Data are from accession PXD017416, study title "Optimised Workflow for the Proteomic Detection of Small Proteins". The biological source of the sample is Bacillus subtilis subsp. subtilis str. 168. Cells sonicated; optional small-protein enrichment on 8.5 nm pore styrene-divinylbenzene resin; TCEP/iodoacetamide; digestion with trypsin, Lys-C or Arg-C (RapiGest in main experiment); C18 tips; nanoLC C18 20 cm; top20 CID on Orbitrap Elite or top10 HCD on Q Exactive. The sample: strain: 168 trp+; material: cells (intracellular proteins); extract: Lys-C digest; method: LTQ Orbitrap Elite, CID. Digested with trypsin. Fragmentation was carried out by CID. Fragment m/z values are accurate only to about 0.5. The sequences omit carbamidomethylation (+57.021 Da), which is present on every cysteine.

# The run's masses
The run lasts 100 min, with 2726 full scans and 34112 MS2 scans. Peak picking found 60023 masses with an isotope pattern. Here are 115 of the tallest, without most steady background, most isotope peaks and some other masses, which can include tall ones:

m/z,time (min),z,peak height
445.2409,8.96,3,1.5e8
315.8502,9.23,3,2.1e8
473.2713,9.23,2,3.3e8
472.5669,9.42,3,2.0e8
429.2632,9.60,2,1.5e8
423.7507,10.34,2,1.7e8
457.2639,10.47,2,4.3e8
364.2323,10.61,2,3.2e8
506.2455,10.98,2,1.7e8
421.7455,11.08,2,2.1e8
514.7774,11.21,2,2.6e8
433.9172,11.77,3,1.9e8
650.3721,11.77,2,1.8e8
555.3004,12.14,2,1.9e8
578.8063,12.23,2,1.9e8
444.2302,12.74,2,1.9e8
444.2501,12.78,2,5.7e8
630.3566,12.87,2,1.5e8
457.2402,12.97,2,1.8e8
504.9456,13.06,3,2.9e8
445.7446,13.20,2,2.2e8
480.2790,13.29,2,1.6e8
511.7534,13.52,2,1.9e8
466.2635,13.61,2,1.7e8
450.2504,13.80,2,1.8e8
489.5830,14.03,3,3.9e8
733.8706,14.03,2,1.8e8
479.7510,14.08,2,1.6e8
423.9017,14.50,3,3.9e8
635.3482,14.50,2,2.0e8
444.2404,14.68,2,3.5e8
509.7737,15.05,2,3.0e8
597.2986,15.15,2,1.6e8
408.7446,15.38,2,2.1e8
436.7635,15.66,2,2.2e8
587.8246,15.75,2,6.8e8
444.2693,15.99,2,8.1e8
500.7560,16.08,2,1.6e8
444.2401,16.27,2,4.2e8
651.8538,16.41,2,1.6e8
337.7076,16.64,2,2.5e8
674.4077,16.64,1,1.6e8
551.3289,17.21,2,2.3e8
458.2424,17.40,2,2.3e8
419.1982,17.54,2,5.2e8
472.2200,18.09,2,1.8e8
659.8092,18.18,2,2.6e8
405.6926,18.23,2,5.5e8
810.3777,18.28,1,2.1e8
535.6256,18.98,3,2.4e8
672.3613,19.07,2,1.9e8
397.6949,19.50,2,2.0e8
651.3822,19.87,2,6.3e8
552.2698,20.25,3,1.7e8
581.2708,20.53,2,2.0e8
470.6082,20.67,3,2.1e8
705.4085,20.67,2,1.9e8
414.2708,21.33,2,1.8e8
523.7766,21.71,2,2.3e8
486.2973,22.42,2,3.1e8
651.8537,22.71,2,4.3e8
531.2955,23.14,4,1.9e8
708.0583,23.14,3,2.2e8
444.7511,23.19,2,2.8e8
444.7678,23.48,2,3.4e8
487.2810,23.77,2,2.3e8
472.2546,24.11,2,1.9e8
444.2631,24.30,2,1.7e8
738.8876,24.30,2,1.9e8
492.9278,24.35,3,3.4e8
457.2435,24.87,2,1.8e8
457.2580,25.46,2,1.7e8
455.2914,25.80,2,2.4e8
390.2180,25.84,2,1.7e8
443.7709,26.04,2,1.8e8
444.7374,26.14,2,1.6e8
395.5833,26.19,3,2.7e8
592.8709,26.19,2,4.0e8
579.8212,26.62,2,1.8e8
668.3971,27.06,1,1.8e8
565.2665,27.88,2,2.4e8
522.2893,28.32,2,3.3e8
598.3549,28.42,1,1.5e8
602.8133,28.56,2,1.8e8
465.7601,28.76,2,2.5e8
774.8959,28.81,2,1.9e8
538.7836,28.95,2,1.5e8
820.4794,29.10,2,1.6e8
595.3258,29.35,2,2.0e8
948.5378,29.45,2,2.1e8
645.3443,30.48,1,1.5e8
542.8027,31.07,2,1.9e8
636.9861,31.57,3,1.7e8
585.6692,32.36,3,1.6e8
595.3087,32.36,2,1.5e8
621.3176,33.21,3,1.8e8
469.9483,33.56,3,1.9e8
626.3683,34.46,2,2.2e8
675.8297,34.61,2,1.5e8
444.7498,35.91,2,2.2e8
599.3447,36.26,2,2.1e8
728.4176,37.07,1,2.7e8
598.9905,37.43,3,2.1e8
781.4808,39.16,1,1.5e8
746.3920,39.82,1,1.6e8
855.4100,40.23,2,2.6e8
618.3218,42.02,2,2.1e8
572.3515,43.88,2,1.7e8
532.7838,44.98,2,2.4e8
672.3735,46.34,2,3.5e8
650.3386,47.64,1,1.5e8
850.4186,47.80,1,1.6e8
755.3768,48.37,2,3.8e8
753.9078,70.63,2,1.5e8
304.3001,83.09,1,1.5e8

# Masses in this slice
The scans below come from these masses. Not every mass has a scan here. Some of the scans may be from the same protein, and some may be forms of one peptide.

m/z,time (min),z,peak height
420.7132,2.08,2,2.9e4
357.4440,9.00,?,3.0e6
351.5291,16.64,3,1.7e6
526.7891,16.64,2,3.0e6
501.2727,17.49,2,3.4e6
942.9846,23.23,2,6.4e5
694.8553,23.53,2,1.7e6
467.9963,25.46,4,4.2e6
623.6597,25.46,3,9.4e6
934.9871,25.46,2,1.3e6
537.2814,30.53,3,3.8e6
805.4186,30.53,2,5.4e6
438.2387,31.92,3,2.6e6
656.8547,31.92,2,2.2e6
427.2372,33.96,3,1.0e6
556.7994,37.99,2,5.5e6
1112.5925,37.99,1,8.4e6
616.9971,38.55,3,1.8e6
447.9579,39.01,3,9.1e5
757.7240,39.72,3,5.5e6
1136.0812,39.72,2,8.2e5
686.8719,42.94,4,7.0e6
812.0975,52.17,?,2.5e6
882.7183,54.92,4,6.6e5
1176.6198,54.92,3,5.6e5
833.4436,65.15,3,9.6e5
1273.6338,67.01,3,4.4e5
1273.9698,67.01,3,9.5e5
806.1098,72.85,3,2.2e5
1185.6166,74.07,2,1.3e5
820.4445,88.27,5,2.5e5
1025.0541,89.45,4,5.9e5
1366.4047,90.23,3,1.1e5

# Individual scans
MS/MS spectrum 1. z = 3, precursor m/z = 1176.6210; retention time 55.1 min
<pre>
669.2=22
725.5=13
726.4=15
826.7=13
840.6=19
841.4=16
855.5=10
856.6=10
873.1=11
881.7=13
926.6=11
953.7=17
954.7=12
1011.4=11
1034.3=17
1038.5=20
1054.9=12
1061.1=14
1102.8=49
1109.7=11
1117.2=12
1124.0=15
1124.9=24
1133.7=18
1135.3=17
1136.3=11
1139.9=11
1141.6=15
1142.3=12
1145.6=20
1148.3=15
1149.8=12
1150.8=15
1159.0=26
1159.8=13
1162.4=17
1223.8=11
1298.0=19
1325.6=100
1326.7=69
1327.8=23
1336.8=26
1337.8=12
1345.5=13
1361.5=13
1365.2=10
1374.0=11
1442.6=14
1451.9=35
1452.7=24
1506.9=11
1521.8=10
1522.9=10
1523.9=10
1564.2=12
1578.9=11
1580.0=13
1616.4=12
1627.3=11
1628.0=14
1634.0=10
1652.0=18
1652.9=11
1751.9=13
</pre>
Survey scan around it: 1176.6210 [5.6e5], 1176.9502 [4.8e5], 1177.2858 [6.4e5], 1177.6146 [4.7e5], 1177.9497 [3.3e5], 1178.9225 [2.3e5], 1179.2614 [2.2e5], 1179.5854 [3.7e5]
Proposed peptide: DANEAVALSARNIPGVTVVEANGINVLDVVNHEK (85%)
Source protein: Large ribosomal subunit protein uL4 (rplD, P42921)
Assignments:
| m/z | ion |
|---|---|
| 1325.6 | b13 |
| 1326.7 | b13 isotope |
| 1451.9 | b29 2+ |
| 1159.0 | y22 2+ |
| 1336.8 | y12 |
| 669.2 | y12 2+ |
| 840.6 | y7 or b17 2+ |
| 953.7 | y8 |
| 1580.0 | b16 isotope |
| 725.5 | y6 |
| 954.7 | y8 isotope |
| 1337.8 | y12 isotope |
| 1578.9 | b16 |
| 1627.3 | b32 2+ |
| 1634.0 | y15-NH3 |
| 1522.9 | y14 isotope |
| 1521.8 | y14 |

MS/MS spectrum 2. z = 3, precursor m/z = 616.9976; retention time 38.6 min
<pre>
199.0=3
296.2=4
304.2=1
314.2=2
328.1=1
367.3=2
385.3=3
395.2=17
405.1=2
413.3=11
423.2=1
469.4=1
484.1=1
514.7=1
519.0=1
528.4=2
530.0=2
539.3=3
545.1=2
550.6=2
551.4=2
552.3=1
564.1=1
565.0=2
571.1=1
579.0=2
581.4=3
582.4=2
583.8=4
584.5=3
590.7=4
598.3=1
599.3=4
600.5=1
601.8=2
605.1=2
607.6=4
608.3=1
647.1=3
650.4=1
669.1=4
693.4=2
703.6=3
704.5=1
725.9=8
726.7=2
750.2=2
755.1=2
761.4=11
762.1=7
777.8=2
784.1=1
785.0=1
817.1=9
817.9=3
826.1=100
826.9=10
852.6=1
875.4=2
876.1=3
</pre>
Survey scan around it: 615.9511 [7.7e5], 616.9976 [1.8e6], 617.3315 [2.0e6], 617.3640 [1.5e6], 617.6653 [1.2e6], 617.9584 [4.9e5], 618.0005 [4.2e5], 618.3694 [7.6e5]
Proposed peptide: VVEANGINVLDVVNHEK (90%)
Source protein: Large ribosomal subunit protein uL4 (rplD, P42921)
Assignments:
| m/z | ion |
|---|---|
| 826.1 | y15 2+ |
| 395.2 | y3-H2O |
| 761.4 | y14 2+ |
| 413.3 | y3 |
| 817.1 | y15-H2O 2+ |
| 725.9 | y13 2+ |
| 669.1 | y12 2+ |
| 583.8 | y10 2+ |
| 199.0 | b2 |
| 875.4 | y16 2+ |

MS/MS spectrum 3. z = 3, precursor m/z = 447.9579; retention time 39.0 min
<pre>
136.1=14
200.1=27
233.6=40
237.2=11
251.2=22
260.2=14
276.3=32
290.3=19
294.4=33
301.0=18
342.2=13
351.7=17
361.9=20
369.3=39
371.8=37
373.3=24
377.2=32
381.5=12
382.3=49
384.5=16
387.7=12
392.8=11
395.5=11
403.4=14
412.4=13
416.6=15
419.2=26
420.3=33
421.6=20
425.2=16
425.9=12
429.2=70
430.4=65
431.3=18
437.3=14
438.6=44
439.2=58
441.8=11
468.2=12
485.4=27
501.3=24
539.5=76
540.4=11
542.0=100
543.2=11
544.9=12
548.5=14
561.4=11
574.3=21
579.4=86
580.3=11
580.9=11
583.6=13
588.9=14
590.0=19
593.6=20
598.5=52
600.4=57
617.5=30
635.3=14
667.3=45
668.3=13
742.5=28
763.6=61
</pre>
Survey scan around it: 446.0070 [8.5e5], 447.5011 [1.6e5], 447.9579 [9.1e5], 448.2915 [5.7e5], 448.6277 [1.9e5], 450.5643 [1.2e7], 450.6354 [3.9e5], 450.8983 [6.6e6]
Proposed peptide: RLVPLYVQLLK (99%)
Source protein: 5-methyltetrahydropteroyltriglutamate--homocysteine methyltransferase (metE, P80877)
Assignments:
| m/z | ion |
|---|---|
| 542.0 | b9 2+ |
| 579.4 | b5 |
| 763.6 | y6 |
| 439.2 | y7 2+ |
| 600.4 | y5 |
| 598.5 | b10 2+ |
| 382.3 | y6 2+ |
| 233.6 | b4 2+ |
| 369.3 | b3 |
| 371.8 | b6 2+ |
| 742.5 | b6 |
| 485.4 | b8 2+ |
| 501.3 | y4 |
| 373.3 | y3 |
| 251.2 | y4 2+ |
| 421.6 | b7 2+ |
| 593.6 | y10 2+ |
| 290.3 | b5 2+ |
| 301.0 | y5 2+ |
| 260.2 | y2 |
| 136.1 | immonium Y |
| 580.3 | b5 isotope |

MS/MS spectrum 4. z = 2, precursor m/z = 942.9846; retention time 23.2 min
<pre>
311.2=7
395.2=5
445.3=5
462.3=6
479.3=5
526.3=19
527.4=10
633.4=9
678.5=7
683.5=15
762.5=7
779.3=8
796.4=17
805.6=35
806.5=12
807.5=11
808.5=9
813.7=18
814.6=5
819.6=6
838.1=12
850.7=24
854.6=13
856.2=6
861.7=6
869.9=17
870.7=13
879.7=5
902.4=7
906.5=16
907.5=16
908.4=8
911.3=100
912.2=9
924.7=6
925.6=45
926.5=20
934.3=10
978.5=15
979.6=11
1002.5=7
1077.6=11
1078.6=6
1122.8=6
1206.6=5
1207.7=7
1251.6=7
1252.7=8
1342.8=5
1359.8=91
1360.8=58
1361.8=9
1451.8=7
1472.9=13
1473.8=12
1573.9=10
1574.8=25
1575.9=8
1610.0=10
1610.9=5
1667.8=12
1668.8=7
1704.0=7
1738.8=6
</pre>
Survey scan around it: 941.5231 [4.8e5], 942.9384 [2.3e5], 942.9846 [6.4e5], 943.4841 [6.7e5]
Proposed peptide: M[Oxidation]KHLPAQDEQVFNAIK (90%)
Source protein: Serine hydroxymethyltransferase (glyA, P39148)
Assignments:
| m/z | ion |
|---|---|
| 1359.8 | y12 |
| 1360.8 | y12 isotope |
| 805.6 | y14 2+ |
| 526.3 | b4 |
| 813.7 | b14 2+ |
| 869.9 | y15 2+ or b15 2+ |
| 1472.9 | y13 |
| 1473.8 | y13 isotope |
| 934.3 | parent-H2O 2+ |
| 1610.0 | y14 |
| 1738.8 | b15 |
| 819.6 | y7 |
| 1610.9 | y14 isotope |
| 1342.8 | y12-NH3 |
| 445.3 | y4 |
| 395.2 | b3-H2O |

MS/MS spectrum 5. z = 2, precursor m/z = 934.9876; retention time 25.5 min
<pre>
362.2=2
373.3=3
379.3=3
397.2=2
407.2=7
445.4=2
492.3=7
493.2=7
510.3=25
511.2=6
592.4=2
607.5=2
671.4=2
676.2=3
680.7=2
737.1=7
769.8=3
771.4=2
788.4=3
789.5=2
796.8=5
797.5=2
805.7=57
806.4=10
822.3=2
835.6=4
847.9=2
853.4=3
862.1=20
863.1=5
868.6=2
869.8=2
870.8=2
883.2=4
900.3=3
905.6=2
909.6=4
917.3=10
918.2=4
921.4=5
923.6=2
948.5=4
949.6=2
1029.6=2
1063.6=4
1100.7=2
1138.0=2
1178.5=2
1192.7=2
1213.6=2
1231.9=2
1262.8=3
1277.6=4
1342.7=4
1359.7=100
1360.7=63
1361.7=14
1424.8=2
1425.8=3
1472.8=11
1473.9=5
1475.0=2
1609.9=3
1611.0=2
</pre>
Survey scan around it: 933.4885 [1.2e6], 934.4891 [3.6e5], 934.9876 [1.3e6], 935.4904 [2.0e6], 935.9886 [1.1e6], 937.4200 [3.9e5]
Against scan 4, this peptide measures about 15.99 Da lighter. The peaks in common include scan 4's y4, y12 and y13. Shifted by that mass: that scan's b4 to 510.3.
Proposed peptide: MKHLPAQDEQVFNAIK (99%)
Source protein: Serine hydroxymethyltransferase (glyA, P39148)
Assignments:
| m/z | ion |
|---|---|
| 1359.7 | y12 |
| 1360.7 | y12 isotope |
| 805.7 | y14 2+ or b14 2+ |
| 510.3 | b4 |
| 862.1 | b15 2+ |
| 1472.8 | y13 |
| 806.4 | b7 |
| 492.3 | b4-H2O |
| 737.1 | y13 2+ |
| 511.2 | b4 isotope |
| 921.4 | b8 |
| 1473.9 | y13 isotope |
| 948.5 | y8 |
| 1342.7 | y12-NH3 |
| 1277.6 | b11 |
| 1063.6 | y9 |
| 379.3 | b3-H2O |
| 788.4 | b7-H2O |
| 1262.8 | y11 |
| 445.4 | y4 |
| 397.2 | b3 |
| 1424.8 | b12 |
| 592.4 | y5 |
| 1178.5 | b10 |
| 949.6 | y8 isotope |

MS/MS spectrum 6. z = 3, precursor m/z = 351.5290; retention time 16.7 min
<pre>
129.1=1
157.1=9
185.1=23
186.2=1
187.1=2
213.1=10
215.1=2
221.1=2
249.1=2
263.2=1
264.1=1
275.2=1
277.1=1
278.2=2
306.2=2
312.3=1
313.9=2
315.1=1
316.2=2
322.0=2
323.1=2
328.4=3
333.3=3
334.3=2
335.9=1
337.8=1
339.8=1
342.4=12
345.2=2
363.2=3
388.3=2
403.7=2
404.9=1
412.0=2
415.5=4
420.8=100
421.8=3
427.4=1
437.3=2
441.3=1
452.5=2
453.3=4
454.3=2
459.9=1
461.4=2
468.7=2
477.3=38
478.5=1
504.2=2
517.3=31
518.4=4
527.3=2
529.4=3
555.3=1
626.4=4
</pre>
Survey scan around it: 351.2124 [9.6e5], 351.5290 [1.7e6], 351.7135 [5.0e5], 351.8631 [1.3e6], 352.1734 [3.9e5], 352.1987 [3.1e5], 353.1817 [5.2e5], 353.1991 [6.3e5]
Proposed peptide: VLDVVNHEK (99%)
Source protein: Large ribosomal subunit protein uL4 (rplD, P42921)
Assignments:
| m/z | ion |
|---|---|
| 420.8 | y7 2+ |
| 477.3 | y8 2+ |
| 185.1 | a2 |
| 213.1 | b2 |
| 626.4 | y5 |
| 363.2 | y6 2+ |
| 328.4 | b3 |
| 527.3 | y4 |

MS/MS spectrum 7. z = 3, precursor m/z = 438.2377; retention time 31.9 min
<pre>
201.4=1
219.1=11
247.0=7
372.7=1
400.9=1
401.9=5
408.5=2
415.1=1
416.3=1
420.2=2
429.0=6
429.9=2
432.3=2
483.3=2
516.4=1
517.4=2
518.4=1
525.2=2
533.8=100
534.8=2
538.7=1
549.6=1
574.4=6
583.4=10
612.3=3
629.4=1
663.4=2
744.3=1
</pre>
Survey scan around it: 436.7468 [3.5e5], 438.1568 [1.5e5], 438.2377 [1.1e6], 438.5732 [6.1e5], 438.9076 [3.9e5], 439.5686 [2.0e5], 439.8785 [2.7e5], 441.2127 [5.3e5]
Proposed peptide: FVTYWVDRVK (99%)
Source protein: Coproporphyrin III ferrochelatase (cpfC, P32396)
Assignments:
| m/z | ion |
|---|---|
| 533.8 | y8 2+ |
| 219.1 | a2 |
| 583.4 | y9 2+ |
| 247.0 | b2 |
| 574.4 | y9-H2O 2+ |
| 401.9 | y6 2+ |

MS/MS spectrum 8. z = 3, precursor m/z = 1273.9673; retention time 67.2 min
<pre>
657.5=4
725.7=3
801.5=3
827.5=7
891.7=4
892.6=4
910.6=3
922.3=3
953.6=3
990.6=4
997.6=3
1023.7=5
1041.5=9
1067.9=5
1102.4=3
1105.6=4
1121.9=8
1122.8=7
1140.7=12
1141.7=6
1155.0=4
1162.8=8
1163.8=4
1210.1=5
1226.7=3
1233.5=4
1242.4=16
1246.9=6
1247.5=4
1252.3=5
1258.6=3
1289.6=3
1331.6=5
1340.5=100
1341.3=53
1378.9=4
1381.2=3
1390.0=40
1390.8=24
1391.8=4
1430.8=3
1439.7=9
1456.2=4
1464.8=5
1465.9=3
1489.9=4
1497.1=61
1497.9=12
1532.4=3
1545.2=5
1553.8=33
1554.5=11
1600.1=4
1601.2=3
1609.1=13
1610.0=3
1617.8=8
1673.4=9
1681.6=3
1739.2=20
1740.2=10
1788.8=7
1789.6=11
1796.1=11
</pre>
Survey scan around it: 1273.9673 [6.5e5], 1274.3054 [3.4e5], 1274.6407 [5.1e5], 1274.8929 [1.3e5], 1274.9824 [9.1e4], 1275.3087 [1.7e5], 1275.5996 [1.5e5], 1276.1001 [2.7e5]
Proposed peptide: TQIDQQIDVVPVSDFTQ[Deamidated]YDHVLDTAVSFNWIPK (55%); or TQIDQQIDVVPVSDFTQYDHVLDTAVSFN[Deamidated]WIPK (15%)
Source protein: 5-methyltetrahydropteroyltriglutamate--homocysteine methyltransferase (metE, P80877), if the peptide is right
Assignments, assuming the first:
| m/z | ion |
|---|---|
| 1340.5 | y23 2+ |
| 1497.1 | y26 2+ |
| 1390.0 | y24 2+ |
| 1553.8 | y27 2+ |
| 1739.2 | y30 2+ |
| 1242.4 | y21 2+ |
| 1140.7 | b10 |
| 1796.1 | y31 2+ |
| 1439.7 | y25 2+ |
| 1041.5 | b9 |
| 1121.9 | y29 3+ |
| 1617.8 | y28 2+ |
| 1162.8 | y10 |
| 827.5 | b7 |
| 891.7 | y7 |
| 1489.9 | y13 |
| 657.5 | y5 |
| 1163.8 | y10 isotope |
| 990.6 | y8 |

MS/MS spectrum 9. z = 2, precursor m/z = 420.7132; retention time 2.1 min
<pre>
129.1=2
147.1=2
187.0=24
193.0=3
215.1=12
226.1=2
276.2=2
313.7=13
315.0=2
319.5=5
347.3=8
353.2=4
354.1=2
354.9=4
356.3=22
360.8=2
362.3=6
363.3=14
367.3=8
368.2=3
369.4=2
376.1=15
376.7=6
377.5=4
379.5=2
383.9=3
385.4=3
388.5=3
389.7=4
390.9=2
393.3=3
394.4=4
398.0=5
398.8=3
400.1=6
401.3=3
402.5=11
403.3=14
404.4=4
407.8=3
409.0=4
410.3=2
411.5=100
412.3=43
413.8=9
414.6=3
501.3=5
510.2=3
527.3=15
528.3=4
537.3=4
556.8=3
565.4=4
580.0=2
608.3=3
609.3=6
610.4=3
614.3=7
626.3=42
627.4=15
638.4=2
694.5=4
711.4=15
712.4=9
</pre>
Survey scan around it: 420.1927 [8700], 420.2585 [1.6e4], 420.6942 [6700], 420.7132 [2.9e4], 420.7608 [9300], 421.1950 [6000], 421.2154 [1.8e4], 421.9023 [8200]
Relative to scan 6, the neutral mass is about 212.15 Da lighter. The peaks in common include scan 6's y4, y5 and y6 2+.
Proposed peptide: DVVNHEK (95%)
Source protein: Large ribosomal subunit protein uL4 (rplD, P42921)
Assignments:
| m/z | ion |
|---|---|
| 411.5 | parent-H2O 2+ |
| 626.3 | y5 |
| 187.0 | a2 |
| 527.3 | y4 |
| 627.4 | y5 isotope |
| 363.3 | y6 2+ |
| 313.7 | y5 2+ |
| 215.1 | b2 |
| 609.3 | y5-NH3 |
| 528.3 | y4 isotope |
| 565.4 | b5 |
| 608.3 | y5-H2O |
| 510.2 | y4-NH3 |
| 276.2 | y2 |
| 147.1 | y1 |
| 129.1 | y1-H2O |

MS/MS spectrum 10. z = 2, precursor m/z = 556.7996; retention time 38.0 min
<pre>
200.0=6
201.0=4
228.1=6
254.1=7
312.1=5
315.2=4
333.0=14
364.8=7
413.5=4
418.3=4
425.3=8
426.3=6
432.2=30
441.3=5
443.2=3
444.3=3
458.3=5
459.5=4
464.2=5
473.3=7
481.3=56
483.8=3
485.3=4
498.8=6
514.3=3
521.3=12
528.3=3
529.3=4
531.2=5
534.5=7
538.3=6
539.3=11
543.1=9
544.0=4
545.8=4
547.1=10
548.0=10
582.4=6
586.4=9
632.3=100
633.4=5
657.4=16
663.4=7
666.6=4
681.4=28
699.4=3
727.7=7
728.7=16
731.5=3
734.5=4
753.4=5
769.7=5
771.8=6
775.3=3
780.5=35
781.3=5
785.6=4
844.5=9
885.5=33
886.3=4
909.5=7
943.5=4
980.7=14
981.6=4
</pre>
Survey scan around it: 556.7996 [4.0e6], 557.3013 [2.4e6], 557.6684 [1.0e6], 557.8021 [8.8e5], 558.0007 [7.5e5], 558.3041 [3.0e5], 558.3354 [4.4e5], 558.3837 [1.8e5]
Proposed peptide: NIPGVTVVEAN (99%)
Source protein: Large ribosomal subunit protein uL4 (rplD, P42921)
Assignments:
| m/z | ion |
|---|---|
| 632.3 | y6 |
| 481.3 | b5 |
| 780.5 | b8 |
| 885.5 | y9 |
| 432.2 | y4 |
| 681.4 | b7 |
| 980.7 | b10 |
| 333.0 | y3 |
| 548.0 | parent-H2O 2+ |
| 663.4 | b7-H2O |
| 909.5 | b9 |
| 582.4 | b6 |
| 228.1 | b2 |
| 633.4 | y6 isotope |
| 531.2 | y5 |
| 464.2 | b5-NH3 |
| 315.2 | y3-H2O |
| 981.6 | b10 isotope |
| 886.3 | y9 isotope |
| 514.3 | y5-NH3 |

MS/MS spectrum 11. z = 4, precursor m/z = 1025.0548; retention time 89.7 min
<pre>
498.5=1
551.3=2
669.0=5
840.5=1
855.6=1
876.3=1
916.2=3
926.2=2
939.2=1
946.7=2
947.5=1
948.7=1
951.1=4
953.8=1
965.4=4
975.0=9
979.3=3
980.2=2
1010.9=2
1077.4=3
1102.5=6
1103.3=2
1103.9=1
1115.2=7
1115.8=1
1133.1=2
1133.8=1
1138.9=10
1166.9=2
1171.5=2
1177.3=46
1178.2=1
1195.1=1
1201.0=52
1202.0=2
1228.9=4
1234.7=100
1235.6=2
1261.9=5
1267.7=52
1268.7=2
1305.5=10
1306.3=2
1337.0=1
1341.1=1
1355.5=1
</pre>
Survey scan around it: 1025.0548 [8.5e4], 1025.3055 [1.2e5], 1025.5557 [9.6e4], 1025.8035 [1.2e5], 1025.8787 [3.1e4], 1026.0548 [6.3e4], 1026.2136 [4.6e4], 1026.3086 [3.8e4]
Proposed peptide: ALIVTADANEAVALSARNIPGVTVVEAN[Deamidated]GINVLDVVNHEK (55%); or ALIVTADANEAVALSARNIPGVTVVEANGINVLDVVNHEK as its M+1 isotope (20%)
Source protein: Large ribosomal subunit protein uL4 (rplD, P42921), if the peptide is right
Assignments, assuming the first:
| m/z | ion |
|---|---|
| 1234.7 | y36 3+ |
| 1267.7 | y37 3+ |
| 1201.0 | y35 3+ |
| 1177.3 | y34 3+ |
| 1138.9 | y33 3+ |
| 1305.5 | y38 3+ |
| 1115.2 | y32 3+ |
| 1102.5 | y21 2+ |
| 669.0 | y12 2+ |

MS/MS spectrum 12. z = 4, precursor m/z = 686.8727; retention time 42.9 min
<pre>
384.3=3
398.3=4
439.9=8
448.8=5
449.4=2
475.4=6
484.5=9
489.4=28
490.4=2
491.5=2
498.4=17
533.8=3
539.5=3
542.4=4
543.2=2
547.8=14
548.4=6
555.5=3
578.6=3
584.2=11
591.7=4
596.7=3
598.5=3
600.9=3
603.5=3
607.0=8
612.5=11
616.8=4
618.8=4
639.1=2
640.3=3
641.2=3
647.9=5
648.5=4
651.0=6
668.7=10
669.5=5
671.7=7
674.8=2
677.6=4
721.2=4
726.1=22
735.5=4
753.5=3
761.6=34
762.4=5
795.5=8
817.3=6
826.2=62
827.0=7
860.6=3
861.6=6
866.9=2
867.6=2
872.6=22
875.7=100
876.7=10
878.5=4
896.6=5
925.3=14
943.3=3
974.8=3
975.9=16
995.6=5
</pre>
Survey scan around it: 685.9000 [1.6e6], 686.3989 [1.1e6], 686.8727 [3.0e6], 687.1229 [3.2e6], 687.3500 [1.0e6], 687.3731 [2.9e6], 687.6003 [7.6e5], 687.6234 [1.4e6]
Against scan 2, this peptide measures about 895.49 Da heavier. Recurring here: scan 2's y13 2+, y14 2+, y15 2+ and y16 2+.
Proposed peptide: SARNIPGVTVVEANGINVLDVVNHEK (90%)
Source protein: Large ribosomal subunit protein uL4 (rplD, P42921)
Assignments:
| m/z | ion |
|---|---|
| 875.7 | y16 2+ |
| 826.2 | y15 2+ |
| 761.6 | y14 2+ |
| 726.1 | y13 2+ |
| 498.4 | b10 2+ |
| 975.9 | y18 2+ |
| 547.8 | b11 2+ |
| 925.3 | y17 2+ |
| 584.2 | y16 3+ or y10 2+ |
| 612.5 | b12 2+ |
| 484.5 | y13 3+ |
| 795.5 | b8 |
| 995.6 | b10 |
| 542.4 | b5 |

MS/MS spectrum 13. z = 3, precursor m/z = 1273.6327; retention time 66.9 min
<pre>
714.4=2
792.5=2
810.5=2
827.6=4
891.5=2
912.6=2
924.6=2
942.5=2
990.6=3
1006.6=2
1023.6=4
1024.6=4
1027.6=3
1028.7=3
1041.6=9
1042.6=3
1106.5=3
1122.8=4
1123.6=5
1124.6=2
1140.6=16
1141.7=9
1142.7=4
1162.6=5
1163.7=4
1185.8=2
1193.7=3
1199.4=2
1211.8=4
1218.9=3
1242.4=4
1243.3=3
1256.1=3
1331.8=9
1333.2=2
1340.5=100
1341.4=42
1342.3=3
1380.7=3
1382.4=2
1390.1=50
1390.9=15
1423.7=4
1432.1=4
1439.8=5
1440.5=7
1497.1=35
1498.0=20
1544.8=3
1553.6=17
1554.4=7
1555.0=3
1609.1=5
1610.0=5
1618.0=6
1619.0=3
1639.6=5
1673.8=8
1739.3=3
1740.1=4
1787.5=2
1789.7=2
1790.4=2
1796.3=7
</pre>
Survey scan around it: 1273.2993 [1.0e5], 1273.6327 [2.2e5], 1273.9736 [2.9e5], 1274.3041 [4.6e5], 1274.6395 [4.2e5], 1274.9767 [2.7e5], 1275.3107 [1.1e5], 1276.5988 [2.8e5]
Proposed peptide: TQIDQQIDVVPVSDFTQYDHVLDTAVSFNWIPK (90%)
Source protein: 5-methyltetrahydropteroyltriglutamate--homocysteine methyltransferase (metE, P80877)
Assignments:
| m/z | ion |
|---|---|
| 1340.5 | y23 2+ |
| 1390.1 | y24 2+ |
| 1497.1 | y26 2+ |
| 1553.6 | y27 2+ |
| 1140.6 | b10 |
| 1141.7 | b10 isotope |
| 1041.6 | b9 |
| 1123.6 | b10-NH3 |
| 1162.6 | y10 |
| 827.6 | b7 |
| 1023.6 | b9-H2O |
| 1423.7 | b13 |
| 1242.4 | y21 2+ |
| 1163.7 | y10 isotope |
| 1042.6 | b9 isotope |
| 990.6 | y8 |
| 714.4 | b6 |
| 810.5 | b7-NH3 |
| 891.5 | y7 |
| 924.6 | b8-H2O |
| 942.5 | b8 |
| 1124.6 | b10-NH3 isotope |

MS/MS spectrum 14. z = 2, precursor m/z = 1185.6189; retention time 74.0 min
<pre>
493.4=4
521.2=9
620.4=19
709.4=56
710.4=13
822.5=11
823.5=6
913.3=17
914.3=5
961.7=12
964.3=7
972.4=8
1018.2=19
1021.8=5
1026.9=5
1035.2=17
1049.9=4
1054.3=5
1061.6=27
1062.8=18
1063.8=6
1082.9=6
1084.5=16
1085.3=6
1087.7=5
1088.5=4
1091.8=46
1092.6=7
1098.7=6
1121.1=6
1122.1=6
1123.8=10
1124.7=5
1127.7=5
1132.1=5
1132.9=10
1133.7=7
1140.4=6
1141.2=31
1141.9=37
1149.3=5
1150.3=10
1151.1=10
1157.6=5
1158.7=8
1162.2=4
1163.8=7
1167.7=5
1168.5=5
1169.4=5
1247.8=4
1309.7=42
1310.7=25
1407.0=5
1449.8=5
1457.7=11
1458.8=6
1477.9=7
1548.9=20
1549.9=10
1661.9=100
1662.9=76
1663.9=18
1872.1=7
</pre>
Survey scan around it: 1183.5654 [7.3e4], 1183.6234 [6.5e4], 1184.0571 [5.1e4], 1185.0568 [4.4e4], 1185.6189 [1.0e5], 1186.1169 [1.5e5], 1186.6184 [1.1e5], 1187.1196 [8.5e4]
Proposed peptide: IVWHFDDPLADPAAIPLYFVA (90%)
Source protein: Asparagine synthetase [glutamine-hydrolyzing] 1 (asnB, P54420)
Assignments:
| m/z | ion |
|---|---|
| 1661.9 | b15 |
| 1662.9 | b15 isotope |
| 709.4 | y6 |
| 1091.8 | b19 2+ |
| 1309.7 | b11 |
| 1141.2 | b20 2+ |
| 1061.6 | y10 |
| 1310.7 | b11 isotope |
| 1548.9 | b14 |
| 1018.2 | b18 2+ |
| 1062.8 | y10 isotope |
| 913.3 | b7 |
| 710.4 | y6 isotope |
| 822.5 | y7 |
| 1457.7 | y14 |
| 1549.9 | b14 isotope |
| 1123.8 | b9 |
| 1158.7 | y11-H2O |
| 1477.9 | b13 |
| 1872.1 | b17 |
| 1458.8 | y14 isotope |
| 823.5 | y7 isotope |
| 1124.7 | b9 isotope |
| 914.3 | b7 isotope |
| 1449.8 | a13 |
| 1247.8 | y12 |

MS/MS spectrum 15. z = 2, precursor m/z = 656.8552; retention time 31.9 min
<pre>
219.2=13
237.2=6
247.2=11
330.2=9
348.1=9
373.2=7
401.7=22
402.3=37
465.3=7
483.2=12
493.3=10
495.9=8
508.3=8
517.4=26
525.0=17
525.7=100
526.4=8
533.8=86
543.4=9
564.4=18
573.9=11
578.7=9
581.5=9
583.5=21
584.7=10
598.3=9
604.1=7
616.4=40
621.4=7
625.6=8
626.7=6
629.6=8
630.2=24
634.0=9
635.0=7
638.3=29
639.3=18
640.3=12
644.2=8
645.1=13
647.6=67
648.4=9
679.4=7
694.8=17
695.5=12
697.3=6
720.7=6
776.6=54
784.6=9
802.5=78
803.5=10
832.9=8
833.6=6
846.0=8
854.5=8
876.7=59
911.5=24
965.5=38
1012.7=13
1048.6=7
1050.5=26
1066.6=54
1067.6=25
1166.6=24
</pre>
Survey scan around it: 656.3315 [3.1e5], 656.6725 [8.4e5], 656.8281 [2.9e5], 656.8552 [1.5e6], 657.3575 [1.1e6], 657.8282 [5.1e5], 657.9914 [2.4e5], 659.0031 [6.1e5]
Same neutral mass as scan 7, in a different charge state and at about the same time. Shared peaks include that scan's b2, y8 2+ and y9 2+.
Proposed peptide: FVTYWVDRVK (99%)
Source protein: Coproporphyrin III ferrochelatase (cpfC, P32396)
Assignments:
| m/z | ion |
|---|---|
| 533.8 | y8 2+ |
| 802.5 | y6 |
| 647.6 | parent-H2O 2+ |
| 1066.6 | y8 |
| 616.4 | y5 |
| 965.5 | y7 |
| 402.3 | y3 |
| 517.4 | y4 |
| 1050.5 | b8-NH3 |
| 1067.6 | b8 |
| 911.5 | b7 |
| 1166.6 | b9 |
| 583.5 | y9 2+ |
| 219.2 | a2 |
| 483.2 | a4 or y7 2+ |
| 247.2 | b2 |
| 493.3 | b4-H2O |
| 803.5 | y6 isotope |
| 330.2 | b3-H2O |
| 348.1 | b3 |
| 1048.6 | y8-H2O |
| 679.4 | b5-H2O |
| 697.3 | b5 |

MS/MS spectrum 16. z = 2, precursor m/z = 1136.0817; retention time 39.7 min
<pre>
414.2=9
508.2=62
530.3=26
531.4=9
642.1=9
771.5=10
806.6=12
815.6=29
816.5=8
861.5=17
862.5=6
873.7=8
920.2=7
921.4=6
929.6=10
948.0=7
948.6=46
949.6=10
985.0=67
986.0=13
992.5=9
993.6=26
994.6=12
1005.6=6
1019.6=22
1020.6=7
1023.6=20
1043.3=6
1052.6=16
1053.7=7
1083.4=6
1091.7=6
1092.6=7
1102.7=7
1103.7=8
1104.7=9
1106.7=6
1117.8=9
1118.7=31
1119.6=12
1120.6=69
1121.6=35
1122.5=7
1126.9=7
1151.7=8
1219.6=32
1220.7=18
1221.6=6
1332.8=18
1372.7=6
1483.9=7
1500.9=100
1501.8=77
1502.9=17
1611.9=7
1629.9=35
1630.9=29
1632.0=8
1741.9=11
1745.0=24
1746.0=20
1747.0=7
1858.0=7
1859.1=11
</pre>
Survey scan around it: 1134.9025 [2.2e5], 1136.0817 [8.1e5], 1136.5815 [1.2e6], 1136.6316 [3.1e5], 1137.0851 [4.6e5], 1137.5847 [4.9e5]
Proposed peptide: WVQIDEPALVTASSEDVRGAK (99%)
Source protein: 5-methyltetrahydropteroyltriglutamate--homocysteine methyltransferase (metE, P80877)
Assignments:
| m/z | ion |
|---|---|
| 1500.9 | y15 |
| 1501.8 | y15 isotope |
| 1120.6 | y11 |
| 948.6 | y9 |
| 1629.9 | y16 |
| 1121.6 | y11 isotope |
| 1219.6 | y12 |
| 1630.9 | y16 isotope |
| 815.6 | y16 2+ |
| 993.6 | y19 2+ |
| 530.3 | y5 |
| 1745.0 | y17 |
| 1019.6 | y10 |
| 1746.0 | y17 isotope |
| 1220.7 | y12 isotope |
| 1332.8 | y13 |
| 861.5 | y8 |
| 1052.6 | b9 |
| 806.6 | y16-H2O 2+ |
| 1741.9 | b16 |
| 771.5 | b6 |
| 949.6 | y9 isotope |
| 929.6 | y18 2+ |
| 414.2 | b3 |
| 531.4 | y5 isotope |
| 1151.7 | b10 |
| 1103.7 | y11-NH3 |
| 1858.0 | y18 |
| 1483.9 | y15-NH3 |
| 1020.6 | y10 isotope |
| 1053.7 | b9 isotope |
| 1611.9 | y16-H2O |
| 1102.7 | y11-H2O |
| 862.5 | y8 isotope |
| 1043.3 | y20 2+ |

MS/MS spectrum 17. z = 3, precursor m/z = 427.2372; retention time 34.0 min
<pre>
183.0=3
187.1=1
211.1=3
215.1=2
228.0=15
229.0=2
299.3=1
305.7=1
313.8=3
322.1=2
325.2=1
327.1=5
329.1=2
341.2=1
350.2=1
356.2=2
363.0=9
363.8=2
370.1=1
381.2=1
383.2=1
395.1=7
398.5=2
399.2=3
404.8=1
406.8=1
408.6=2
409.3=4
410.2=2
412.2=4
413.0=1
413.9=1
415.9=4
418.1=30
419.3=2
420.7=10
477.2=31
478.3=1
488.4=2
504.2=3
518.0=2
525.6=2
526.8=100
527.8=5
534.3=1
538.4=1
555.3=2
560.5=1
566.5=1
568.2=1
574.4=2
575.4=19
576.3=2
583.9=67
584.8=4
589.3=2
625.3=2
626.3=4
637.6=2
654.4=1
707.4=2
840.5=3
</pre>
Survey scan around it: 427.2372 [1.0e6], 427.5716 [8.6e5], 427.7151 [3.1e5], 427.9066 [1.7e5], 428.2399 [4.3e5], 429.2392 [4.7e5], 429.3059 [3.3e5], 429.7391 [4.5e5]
Against scan 6, the neutral mass is about 227.12 Da heavier. Recurring here: that scan's y5, y6 2+, y7 2+ and y8 2+. Moved by the same mass: scan 6's b3 to 555.3 (b5 here).
Proposed peptide: INVLDVVNHEK (99%)
Source protein: Large ribosomal subunit protein uL4 (rplD, P42921)
Assignments:
| m/z | ion |
|---|---|
| 526.8 | y9 2+ |
| 583.9 | y10 2+ |
| 477.2 | y8 2+ |
| 228.0 | b2 |
| 420.7 | y7 2+ |
| 363.0 | y6 2+ |
| 395.1 | y3-H2O |
| 327.1 | b3 |
| 626.3 | y5 |
| 840.5 | y7 |
| 211.1 | b2-NH3 |
| 313.8 | y5 2+ |
| 555.3 | b5 |

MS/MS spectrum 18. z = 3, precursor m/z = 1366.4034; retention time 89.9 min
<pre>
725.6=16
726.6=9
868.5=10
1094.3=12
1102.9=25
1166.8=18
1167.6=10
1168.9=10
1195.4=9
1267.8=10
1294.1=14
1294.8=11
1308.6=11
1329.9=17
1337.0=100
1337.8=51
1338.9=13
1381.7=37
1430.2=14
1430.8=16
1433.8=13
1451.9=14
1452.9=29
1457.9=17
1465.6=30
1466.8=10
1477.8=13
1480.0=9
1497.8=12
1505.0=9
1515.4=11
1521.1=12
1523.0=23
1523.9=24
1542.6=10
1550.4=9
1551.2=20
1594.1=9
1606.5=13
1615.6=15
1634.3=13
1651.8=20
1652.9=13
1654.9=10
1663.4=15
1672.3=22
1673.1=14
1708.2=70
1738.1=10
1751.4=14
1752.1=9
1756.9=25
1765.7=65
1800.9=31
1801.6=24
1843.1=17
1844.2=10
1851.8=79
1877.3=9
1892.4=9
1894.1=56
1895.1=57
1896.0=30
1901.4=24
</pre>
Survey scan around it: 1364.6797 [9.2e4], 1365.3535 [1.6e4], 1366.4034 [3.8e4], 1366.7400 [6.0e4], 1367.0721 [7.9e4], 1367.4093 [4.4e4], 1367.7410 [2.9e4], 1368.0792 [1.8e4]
Compared with scan 1, the neutral mass is about 569.35 Da heavier. Recurring here: scan 1's y6 and y12. Shifted by that mass: scan 1's y8 to 1523.0 (y14 here).
Proposed peptide: ALIVTADANEAVALSARNIPGVTVVEAN[Deamidated]GINVLDVVNHEK (60%); or ALIVTADANEAVALSARNIPGVTVVEANGINVLDVVN[Deamidated]HEK (10%); or ALIVTADANEAVALSARNIPGVTVVEANGIN[Deamidated]VLDVVNHEK (10%)
Source protein: Large ribosomal subunit protein uL4 (rplD, P42921), if the peptide is right
Assignments, assuming the first:
| m/z | ion |
|---|---|
| 1337.0 | y12 |
| 1895.1 | b19 isotope |
| 1894.1 | b19 |
| 1337.8 | y12 isotope |
| 1381.7 | b28 2+ |
| 1465.6 | y28 2+ |
| 1102.9 | y21 2+ |
| 1523.0 | y14 |
| 1672.3 | y32 2+ |
| 1651.8 | y15 |
| 1166.8 | y10 |
| 1843.1 | b37 2+ |
| 1329.9 | y25 2+ |
| 725.6 | y6 |
| 1430.2 | y27 2+ |
| 1451.9 | y13 |
| 1652.9 | y15 isotope |
| 1167.6 | y10 isotope |
| 1550.4 | y30 2+ |
| 726.6 | y6 isotope |
| 1505.0 | y14-H2O |

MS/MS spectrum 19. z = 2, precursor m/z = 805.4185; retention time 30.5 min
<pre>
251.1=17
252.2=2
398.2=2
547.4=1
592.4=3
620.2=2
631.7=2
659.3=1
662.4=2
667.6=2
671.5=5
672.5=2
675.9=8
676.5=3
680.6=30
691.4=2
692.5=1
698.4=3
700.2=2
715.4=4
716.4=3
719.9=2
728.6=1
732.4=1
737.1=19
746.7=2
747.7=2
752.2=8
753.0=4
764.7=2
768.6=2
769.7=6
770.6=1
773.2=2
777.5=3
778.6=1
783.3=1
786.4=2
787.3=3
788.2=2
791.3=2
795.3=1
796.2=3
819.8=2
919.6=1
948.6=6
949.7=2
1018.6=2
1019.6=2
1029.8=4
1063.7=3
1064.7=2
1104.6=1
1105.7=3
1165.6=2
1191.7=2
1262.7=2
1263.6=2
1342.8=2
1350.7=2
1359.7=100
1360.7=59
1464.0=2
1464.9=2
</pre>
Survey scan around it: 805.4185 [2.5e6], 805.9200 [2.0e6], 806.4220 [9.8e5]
Against scan 5, the neutral mass is about 259.14 Da lighter. Shared peaks include scan 5's y5, y8, y9, y12 and y13 2+. Moved by the same mass: scan 5's b4 to 251.1 (b2 here), b11 to 1018.6 (b9 here), b12 to 1165.6 (b10 here).
Proposed peptide: HLPAQDEQVFNAIK (99%)
Source protein: Serine hydroxymethyltransferase (glyA, P39148)
Assignments:
| m/z | ion |
|---|---|
| 1359.7 | y12 |
| 1360.7 | y12 isotope |
| 680.6 | y12 2+ |
| 737.1 | y13 2+ |
| 251.1 | b2 |
| 675.9 | b12 2+ |
| 948.6 | y8 |
| 671.5 | y12-H2O 2+ |
| 1063.7 | y9 |
| 592.4 | y5 |
| 1191.7 | y10 |
| 1165.6 | b10 |
| 1350.7 | b12 |
| 949.7 | y8 isotope |
| 1018.6 | b9 |
| 1342.8 | y12-NH3 |
| 1019.6 | b9 isotope |
| 1064.7 | y9 isotope |

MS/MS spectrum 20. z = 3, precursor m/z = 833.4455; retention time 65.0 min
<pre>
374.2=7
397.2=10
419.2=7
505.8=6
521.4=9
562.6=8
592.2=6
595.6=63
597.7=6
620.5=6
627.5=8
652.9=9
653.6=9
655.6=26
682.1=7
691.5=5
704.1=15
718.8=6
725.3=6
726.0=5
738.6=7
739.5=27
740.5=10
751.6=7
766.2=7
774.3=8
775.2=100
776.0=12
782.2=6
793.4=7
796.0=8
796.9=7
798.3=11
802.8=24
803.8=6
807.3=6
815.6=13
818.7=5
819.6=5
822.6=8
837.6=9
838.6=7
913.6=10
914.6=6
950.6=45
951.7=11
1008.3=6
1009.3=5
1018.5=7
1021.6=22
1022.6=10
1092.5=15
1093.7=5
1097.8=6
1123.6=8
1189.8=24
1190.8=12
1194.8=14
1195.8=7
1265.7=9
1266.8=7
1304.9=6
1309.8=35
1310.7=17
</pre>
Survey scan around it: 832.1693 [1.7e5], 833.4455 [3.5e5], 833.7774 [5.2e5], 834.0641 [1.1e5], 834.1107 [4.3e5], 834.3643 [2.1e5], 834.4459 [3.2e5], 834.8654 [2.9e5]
Compared with scan 14, the neutral mass is about 128.09 Da heavier. Shared peaks include that scan's b7, b9 and b11. Shifted by that mass: scan 14's y6 to 837.6 (y7 here), y7 to 950.6 (y8 here), y10 to 1189.8 (y11 here).
Proposed peptide: IVWHFDDPLADPAAIPLYFVAK (90%)
Source protein: Asparagine synthetase [glutamine-hydrolyzing] 1 (asnB, P54420)
Assignments:
| m/z | ion |
|---|---|
| 775.2 | b14 2+ |
| 595.6 | y11 2+ |
| 950.6 | y8 |
| 1309.8 | b11 |
| 739.5 | b13 2+ |
| 655.6 | b11 2+ |
| 1189.8 | y11 |
| 1021.6 | y9 |
| 1310.7 | b11 isotope |
| 704.1 | b12 2+ |
| 1092.5 | y10 |
| 1194.8 | b10 |
| 1190.8 | y11 isotope |
| 951.7 | y8 isotope |
| 798.3 | b6 |
| 913.6 | b7 |
| 1022.6 | y9 isotope |
| 837.6 | y7 |
| 652.9 | y12 2+ |
| 1123.6 | b9 |
| 562.6 | b9 2+ |
| 822.6 | b15-H2O 2+ |
| 627.5 | y5 |
| 1195.8 | b10 isotope |
| 793.4 | y15 2+ |
| 505.8 | b8 2+ |
| 1304.9 | y12 |
| 914.6 | b7 isotope |
| 819.6 | y7-H2O |

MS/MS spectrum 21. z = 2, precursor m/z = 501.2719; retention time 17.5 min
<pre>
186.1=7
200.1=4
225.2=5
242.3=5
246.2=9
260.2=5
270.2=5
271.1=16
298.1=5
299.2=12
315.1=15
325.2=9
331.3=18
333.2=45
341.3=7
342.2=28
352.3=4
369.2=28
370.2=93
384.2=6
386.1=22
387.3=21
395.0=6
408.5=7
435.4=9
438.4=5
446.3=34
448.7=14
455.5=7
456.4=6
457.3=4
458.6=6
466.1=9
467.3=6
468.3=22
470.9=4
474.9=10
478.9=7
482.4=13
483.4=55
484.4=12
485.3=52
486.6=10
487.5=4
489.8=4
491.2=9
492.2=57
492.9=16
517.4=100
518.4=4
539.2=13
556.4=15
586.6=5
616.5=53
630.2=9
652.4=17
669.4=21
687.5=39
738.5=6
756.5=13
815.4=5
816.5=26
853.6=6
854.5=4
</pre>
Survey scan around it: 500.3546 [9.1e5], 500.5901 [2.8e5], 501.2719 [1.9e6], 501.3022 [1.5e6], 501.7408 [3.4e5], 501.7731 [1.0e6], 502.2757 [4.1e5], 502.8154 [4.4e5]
Proposed peptide: ANEAVALSAR (99%)
Source protein: Large ribosomal subunit protein uL4 (rplD, P42921)
Assignments:
| m/z | ion |
|---|---|
| 517.4 | y5 |
| 492.2 | parent-H2O 2+ |
| 616.5 | y6 |
| 485.3 | b5 |
| 333.2 | y3 |
| 687.5 | y7 |
| 446.3 | y4 |
| 369.2 | b4-NH3 |
| 816.5 | y8 |
| 468.3 | b5-NH3 |
| 386.1 | b4 |
| 669.4 | b7 |
| 652.4 | b7-NH3 |
| 556.4 | b6 |
| 315.1 | b3 |
| 756.5 | b8 |
| 539.2 | b6-NH3 |
| 246.2 | y2 |
| 186.1 | b2 |
| 738.5 | b8-H2O |
| 298.1 | b3-NH3 |
| 518.4 | y5 isotope |

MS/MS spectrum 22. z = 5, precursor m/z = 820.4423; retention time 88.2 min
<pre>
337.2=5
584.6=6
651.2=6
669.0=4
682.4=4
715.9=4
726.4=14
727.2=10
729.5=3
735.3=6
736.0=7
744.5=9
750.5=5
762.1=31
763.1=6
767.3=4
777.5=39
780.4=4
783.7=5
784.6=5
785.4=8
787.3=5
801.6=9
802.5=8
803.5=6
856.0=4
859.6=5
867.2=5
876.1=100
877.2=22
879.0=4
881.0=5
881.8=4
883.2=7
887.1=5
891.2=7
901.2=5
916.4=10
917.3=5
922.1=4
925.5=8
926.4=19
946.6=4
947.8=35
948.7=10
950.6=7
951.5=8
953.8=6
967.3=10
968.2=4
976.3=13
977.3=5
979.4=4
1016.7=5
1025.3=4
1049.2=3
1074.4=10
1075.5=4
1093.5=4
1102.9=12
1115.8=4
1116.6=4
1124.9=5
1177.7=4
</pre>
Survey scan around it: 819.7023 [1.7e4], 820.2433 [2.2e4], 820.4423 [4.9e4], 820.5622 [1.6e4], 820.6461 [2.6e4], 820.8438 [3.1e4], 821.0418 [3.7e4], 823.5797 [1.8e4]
Proposed peptide: ALIVTADANEAVALSARN[Deamidated]IPGVTVVEAN[Deamidated]GINVLDVVNHEK (25%); or ALIVTADAN[Deamidated]EAVALSARNIPGVTVVEAN[Deamidated]GINVLDVVNHEK (20%); or ALIVTADANEAVALSARNIPGVTVVEANGINVLDVVN[Deamidated]HEK as its M+1 isotope (10%); or ALIVTADANEAVALSAR[Deamidated]NIPGVTVVEAN[Deamidated]GINVLDVVNHEK (10%)
Source protein: Large ribosomal subunit protein uL4 (rplD, P42921), if the peptide is right
Assignments, assuming the first:
| m/z | ion |
|---|---|
| 876.1 | y16 2+ |
| 762.1 | y14 2+ |
| 726.4 | y13 2+ |
| 976.3 | y18 2+ |
| 1102.9 | y21 2+ |
| 1074.4 | b22 2+ |
| 916.4 | y26 3+ |
| 925.5 | y17 2+ |

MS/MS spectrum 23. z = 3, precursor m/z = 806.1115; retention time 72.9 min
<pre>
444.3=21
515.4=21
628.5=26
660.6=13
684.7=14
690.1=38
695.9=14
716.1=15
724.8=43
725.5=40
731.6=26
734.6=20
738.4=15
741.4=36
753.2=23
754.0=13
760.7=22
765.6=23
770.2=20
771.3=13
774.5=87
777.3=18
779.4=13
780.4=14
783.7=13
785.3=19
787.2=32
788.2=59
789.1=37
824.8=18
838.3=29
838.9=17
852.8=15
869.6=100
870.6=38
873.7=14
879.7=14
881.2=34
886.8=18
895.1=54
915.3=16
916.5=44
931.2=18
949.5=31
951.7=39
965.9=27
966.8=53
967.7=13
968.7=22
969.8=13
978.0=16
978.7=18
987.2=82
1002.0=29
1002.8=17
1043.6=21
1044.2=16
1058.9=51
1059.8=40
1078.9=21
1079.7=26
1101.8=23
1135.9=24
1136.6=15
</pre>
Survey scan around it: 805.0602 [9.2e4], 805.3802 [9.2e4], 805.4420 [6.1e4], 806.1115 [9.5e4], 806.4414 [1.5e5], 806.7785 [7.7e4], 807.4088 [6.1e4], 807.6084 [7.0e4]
Proposed peptide: AVTSRGFDGDALEEVGAIIALALK (90%)
Source protein: Serine hydroxymethyltransferase (glyA, P39148)
Assignments:
| m/z | ion |
|---|---|
| 869.6 | y9 |
| 774.5 | b15 2+ |
| 987.2 | b20 2+ |
| 895.1 | b18 2+ |
| 724.8 | b14 2+ |
| 951.7 | y19 2+ or b19 2+ |
| 870.6 | y9 isotope |
| 741.4 | y7 |
| 838.3 | b17 2+ |
| 628.5 | y6 |
| 1135.9 | b23 2+ |
| 765.6 | b15-H2O 2+ |
| 968.7 | y10 |
| 1043.6 | b21 2+ |
| 515.4 | y5 or b5 |
| 444.3 | y4 |
| 716.1 | b14-H2O 2+ or y21 3+ |
| 660.6 | b13 2+ |
| 969.8 | y10 isotope |

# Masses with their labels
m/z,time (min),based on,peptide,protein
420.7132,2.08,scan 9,DVVNHEK,rplD
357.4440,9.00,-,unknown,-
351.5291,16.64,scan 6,VLDVVNHEK,rplD
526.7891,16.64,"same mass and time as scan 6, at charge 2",VLDVVNHEK,rplD
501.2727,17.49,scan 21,ANEAVALSAR,rplD
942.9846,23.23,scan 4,M[Oxidation]KHLPAQDEQVFNAIK,glyA
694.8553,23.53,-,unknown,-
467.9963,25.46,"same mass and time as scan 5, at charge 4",MKHLPAQDEQVFNAIK,glyA
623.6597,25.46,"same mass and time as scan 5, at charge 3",MKHLPAQDEQVFNAIK,glyA
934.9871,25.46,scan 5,MKHLPAQDEQVFNAIK,glyA
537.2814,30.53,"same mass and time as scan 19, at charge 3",HLPAQDEQVFNAIK,glyA
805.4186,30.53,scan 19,HLPAQDEQVFNAIK,glyA
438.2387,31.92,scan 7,FVTYWVDRVK,cpfC
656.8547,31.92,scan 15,FVTYWVDRVK,cpfC
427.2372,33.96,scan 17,INVLDVVNHEK,rplD
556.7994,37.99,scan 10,NIPGVTVVEAN,rplD
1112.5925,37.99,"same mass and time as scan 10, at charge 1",NIPGVTVVEAN,rplD
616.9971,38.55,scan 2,VVEANGINVLDVVNHEK,rplD
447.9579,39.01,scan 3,RLVPLYVQLLK,metE
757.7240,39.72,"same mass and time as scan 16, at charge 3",WVQIDEPALVTASSEDVRGAK,metE
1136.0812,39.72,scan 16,WVQIDEPALVTASSEDVRGAK,metE
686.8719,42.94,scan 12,SARNIPGVTVVEANGINVLDVVNHEK,rplD
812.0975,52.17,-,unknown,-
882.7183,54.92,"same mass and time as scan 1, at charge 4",DANEAVALSARNIPGVTVVEANGINVLDVVNHEK,rplD
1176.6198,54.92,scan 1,DANEAVALSARNIPGVTVVEANGINVLDVVNHEK,rplD
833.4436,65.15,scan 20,IVWHFDDPLADPAAIPLYFVAK,asnB
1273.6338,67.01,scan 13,TQIDQQIDVVPVSDFTQYDHVLDTAVSFNWIPK,metE
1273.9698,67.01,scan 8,TQIDQQIDVVPVSDFTQ[Deamidated]YDHVLDTAVSFNWIPK (uncertain),"metE, if the peptide is right"
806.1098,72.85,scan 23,AVTSRGFDGDALEEVGAIIALALK,glyA
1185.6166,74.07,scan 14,IVWHFDDPLADPAAIPLYFVA,asnB
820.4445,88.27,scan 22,ALIVTADANEAVALSARN[Deamidated]IPGVTVVEAN[Deamidated]GINVLDVVNHEK (only a guess),"rplD, if the peptide is right"
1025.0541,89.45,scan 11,ALIVTADANEAVALSARNIPGVTVVEAN[Deamidated]GINVLDVVNHEK (uncertain),"rplD, if the peptide is right"
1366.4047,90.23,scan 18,ALIVTADANEAVALSARNIPGVTVVEAN[Deamidated]GINVLDVVNHEK (uncertain),"rplD, if the peptide is right"

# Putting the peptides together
- Scans 1, 2, 6, 9, 10, 12, 17 and 21: 8 peptides of Large ribosomal subunit protein uL4 (rplD, P42921). These scans cover residues 158-191 of its 207 residues. Scans 11, 18 and 22 may belong here too.
- Scans 3, 13 and 16: 3 peptides of 5-methyltetrahydropteroyltriglutamate--homocysteine methyltransferase (metE, P80877). These scans cover residues 51-83, 181-191 and 200-220 of its 762 residues. Scan 8 may belong here too.
- Scans 4, 5, 19 and 23: 3 peptides of Serine hydroxymethyltransferase (glyA, P39148). These scans cover residues 1-16 and 362-385 of its 415 residues.
- Scans 14 and 20: 2 peptides of Asparagine synthetase [glutamine-hydrolyzing] 1 (asnB, P54420). These scans cover residues 329-350 of its 632 residues.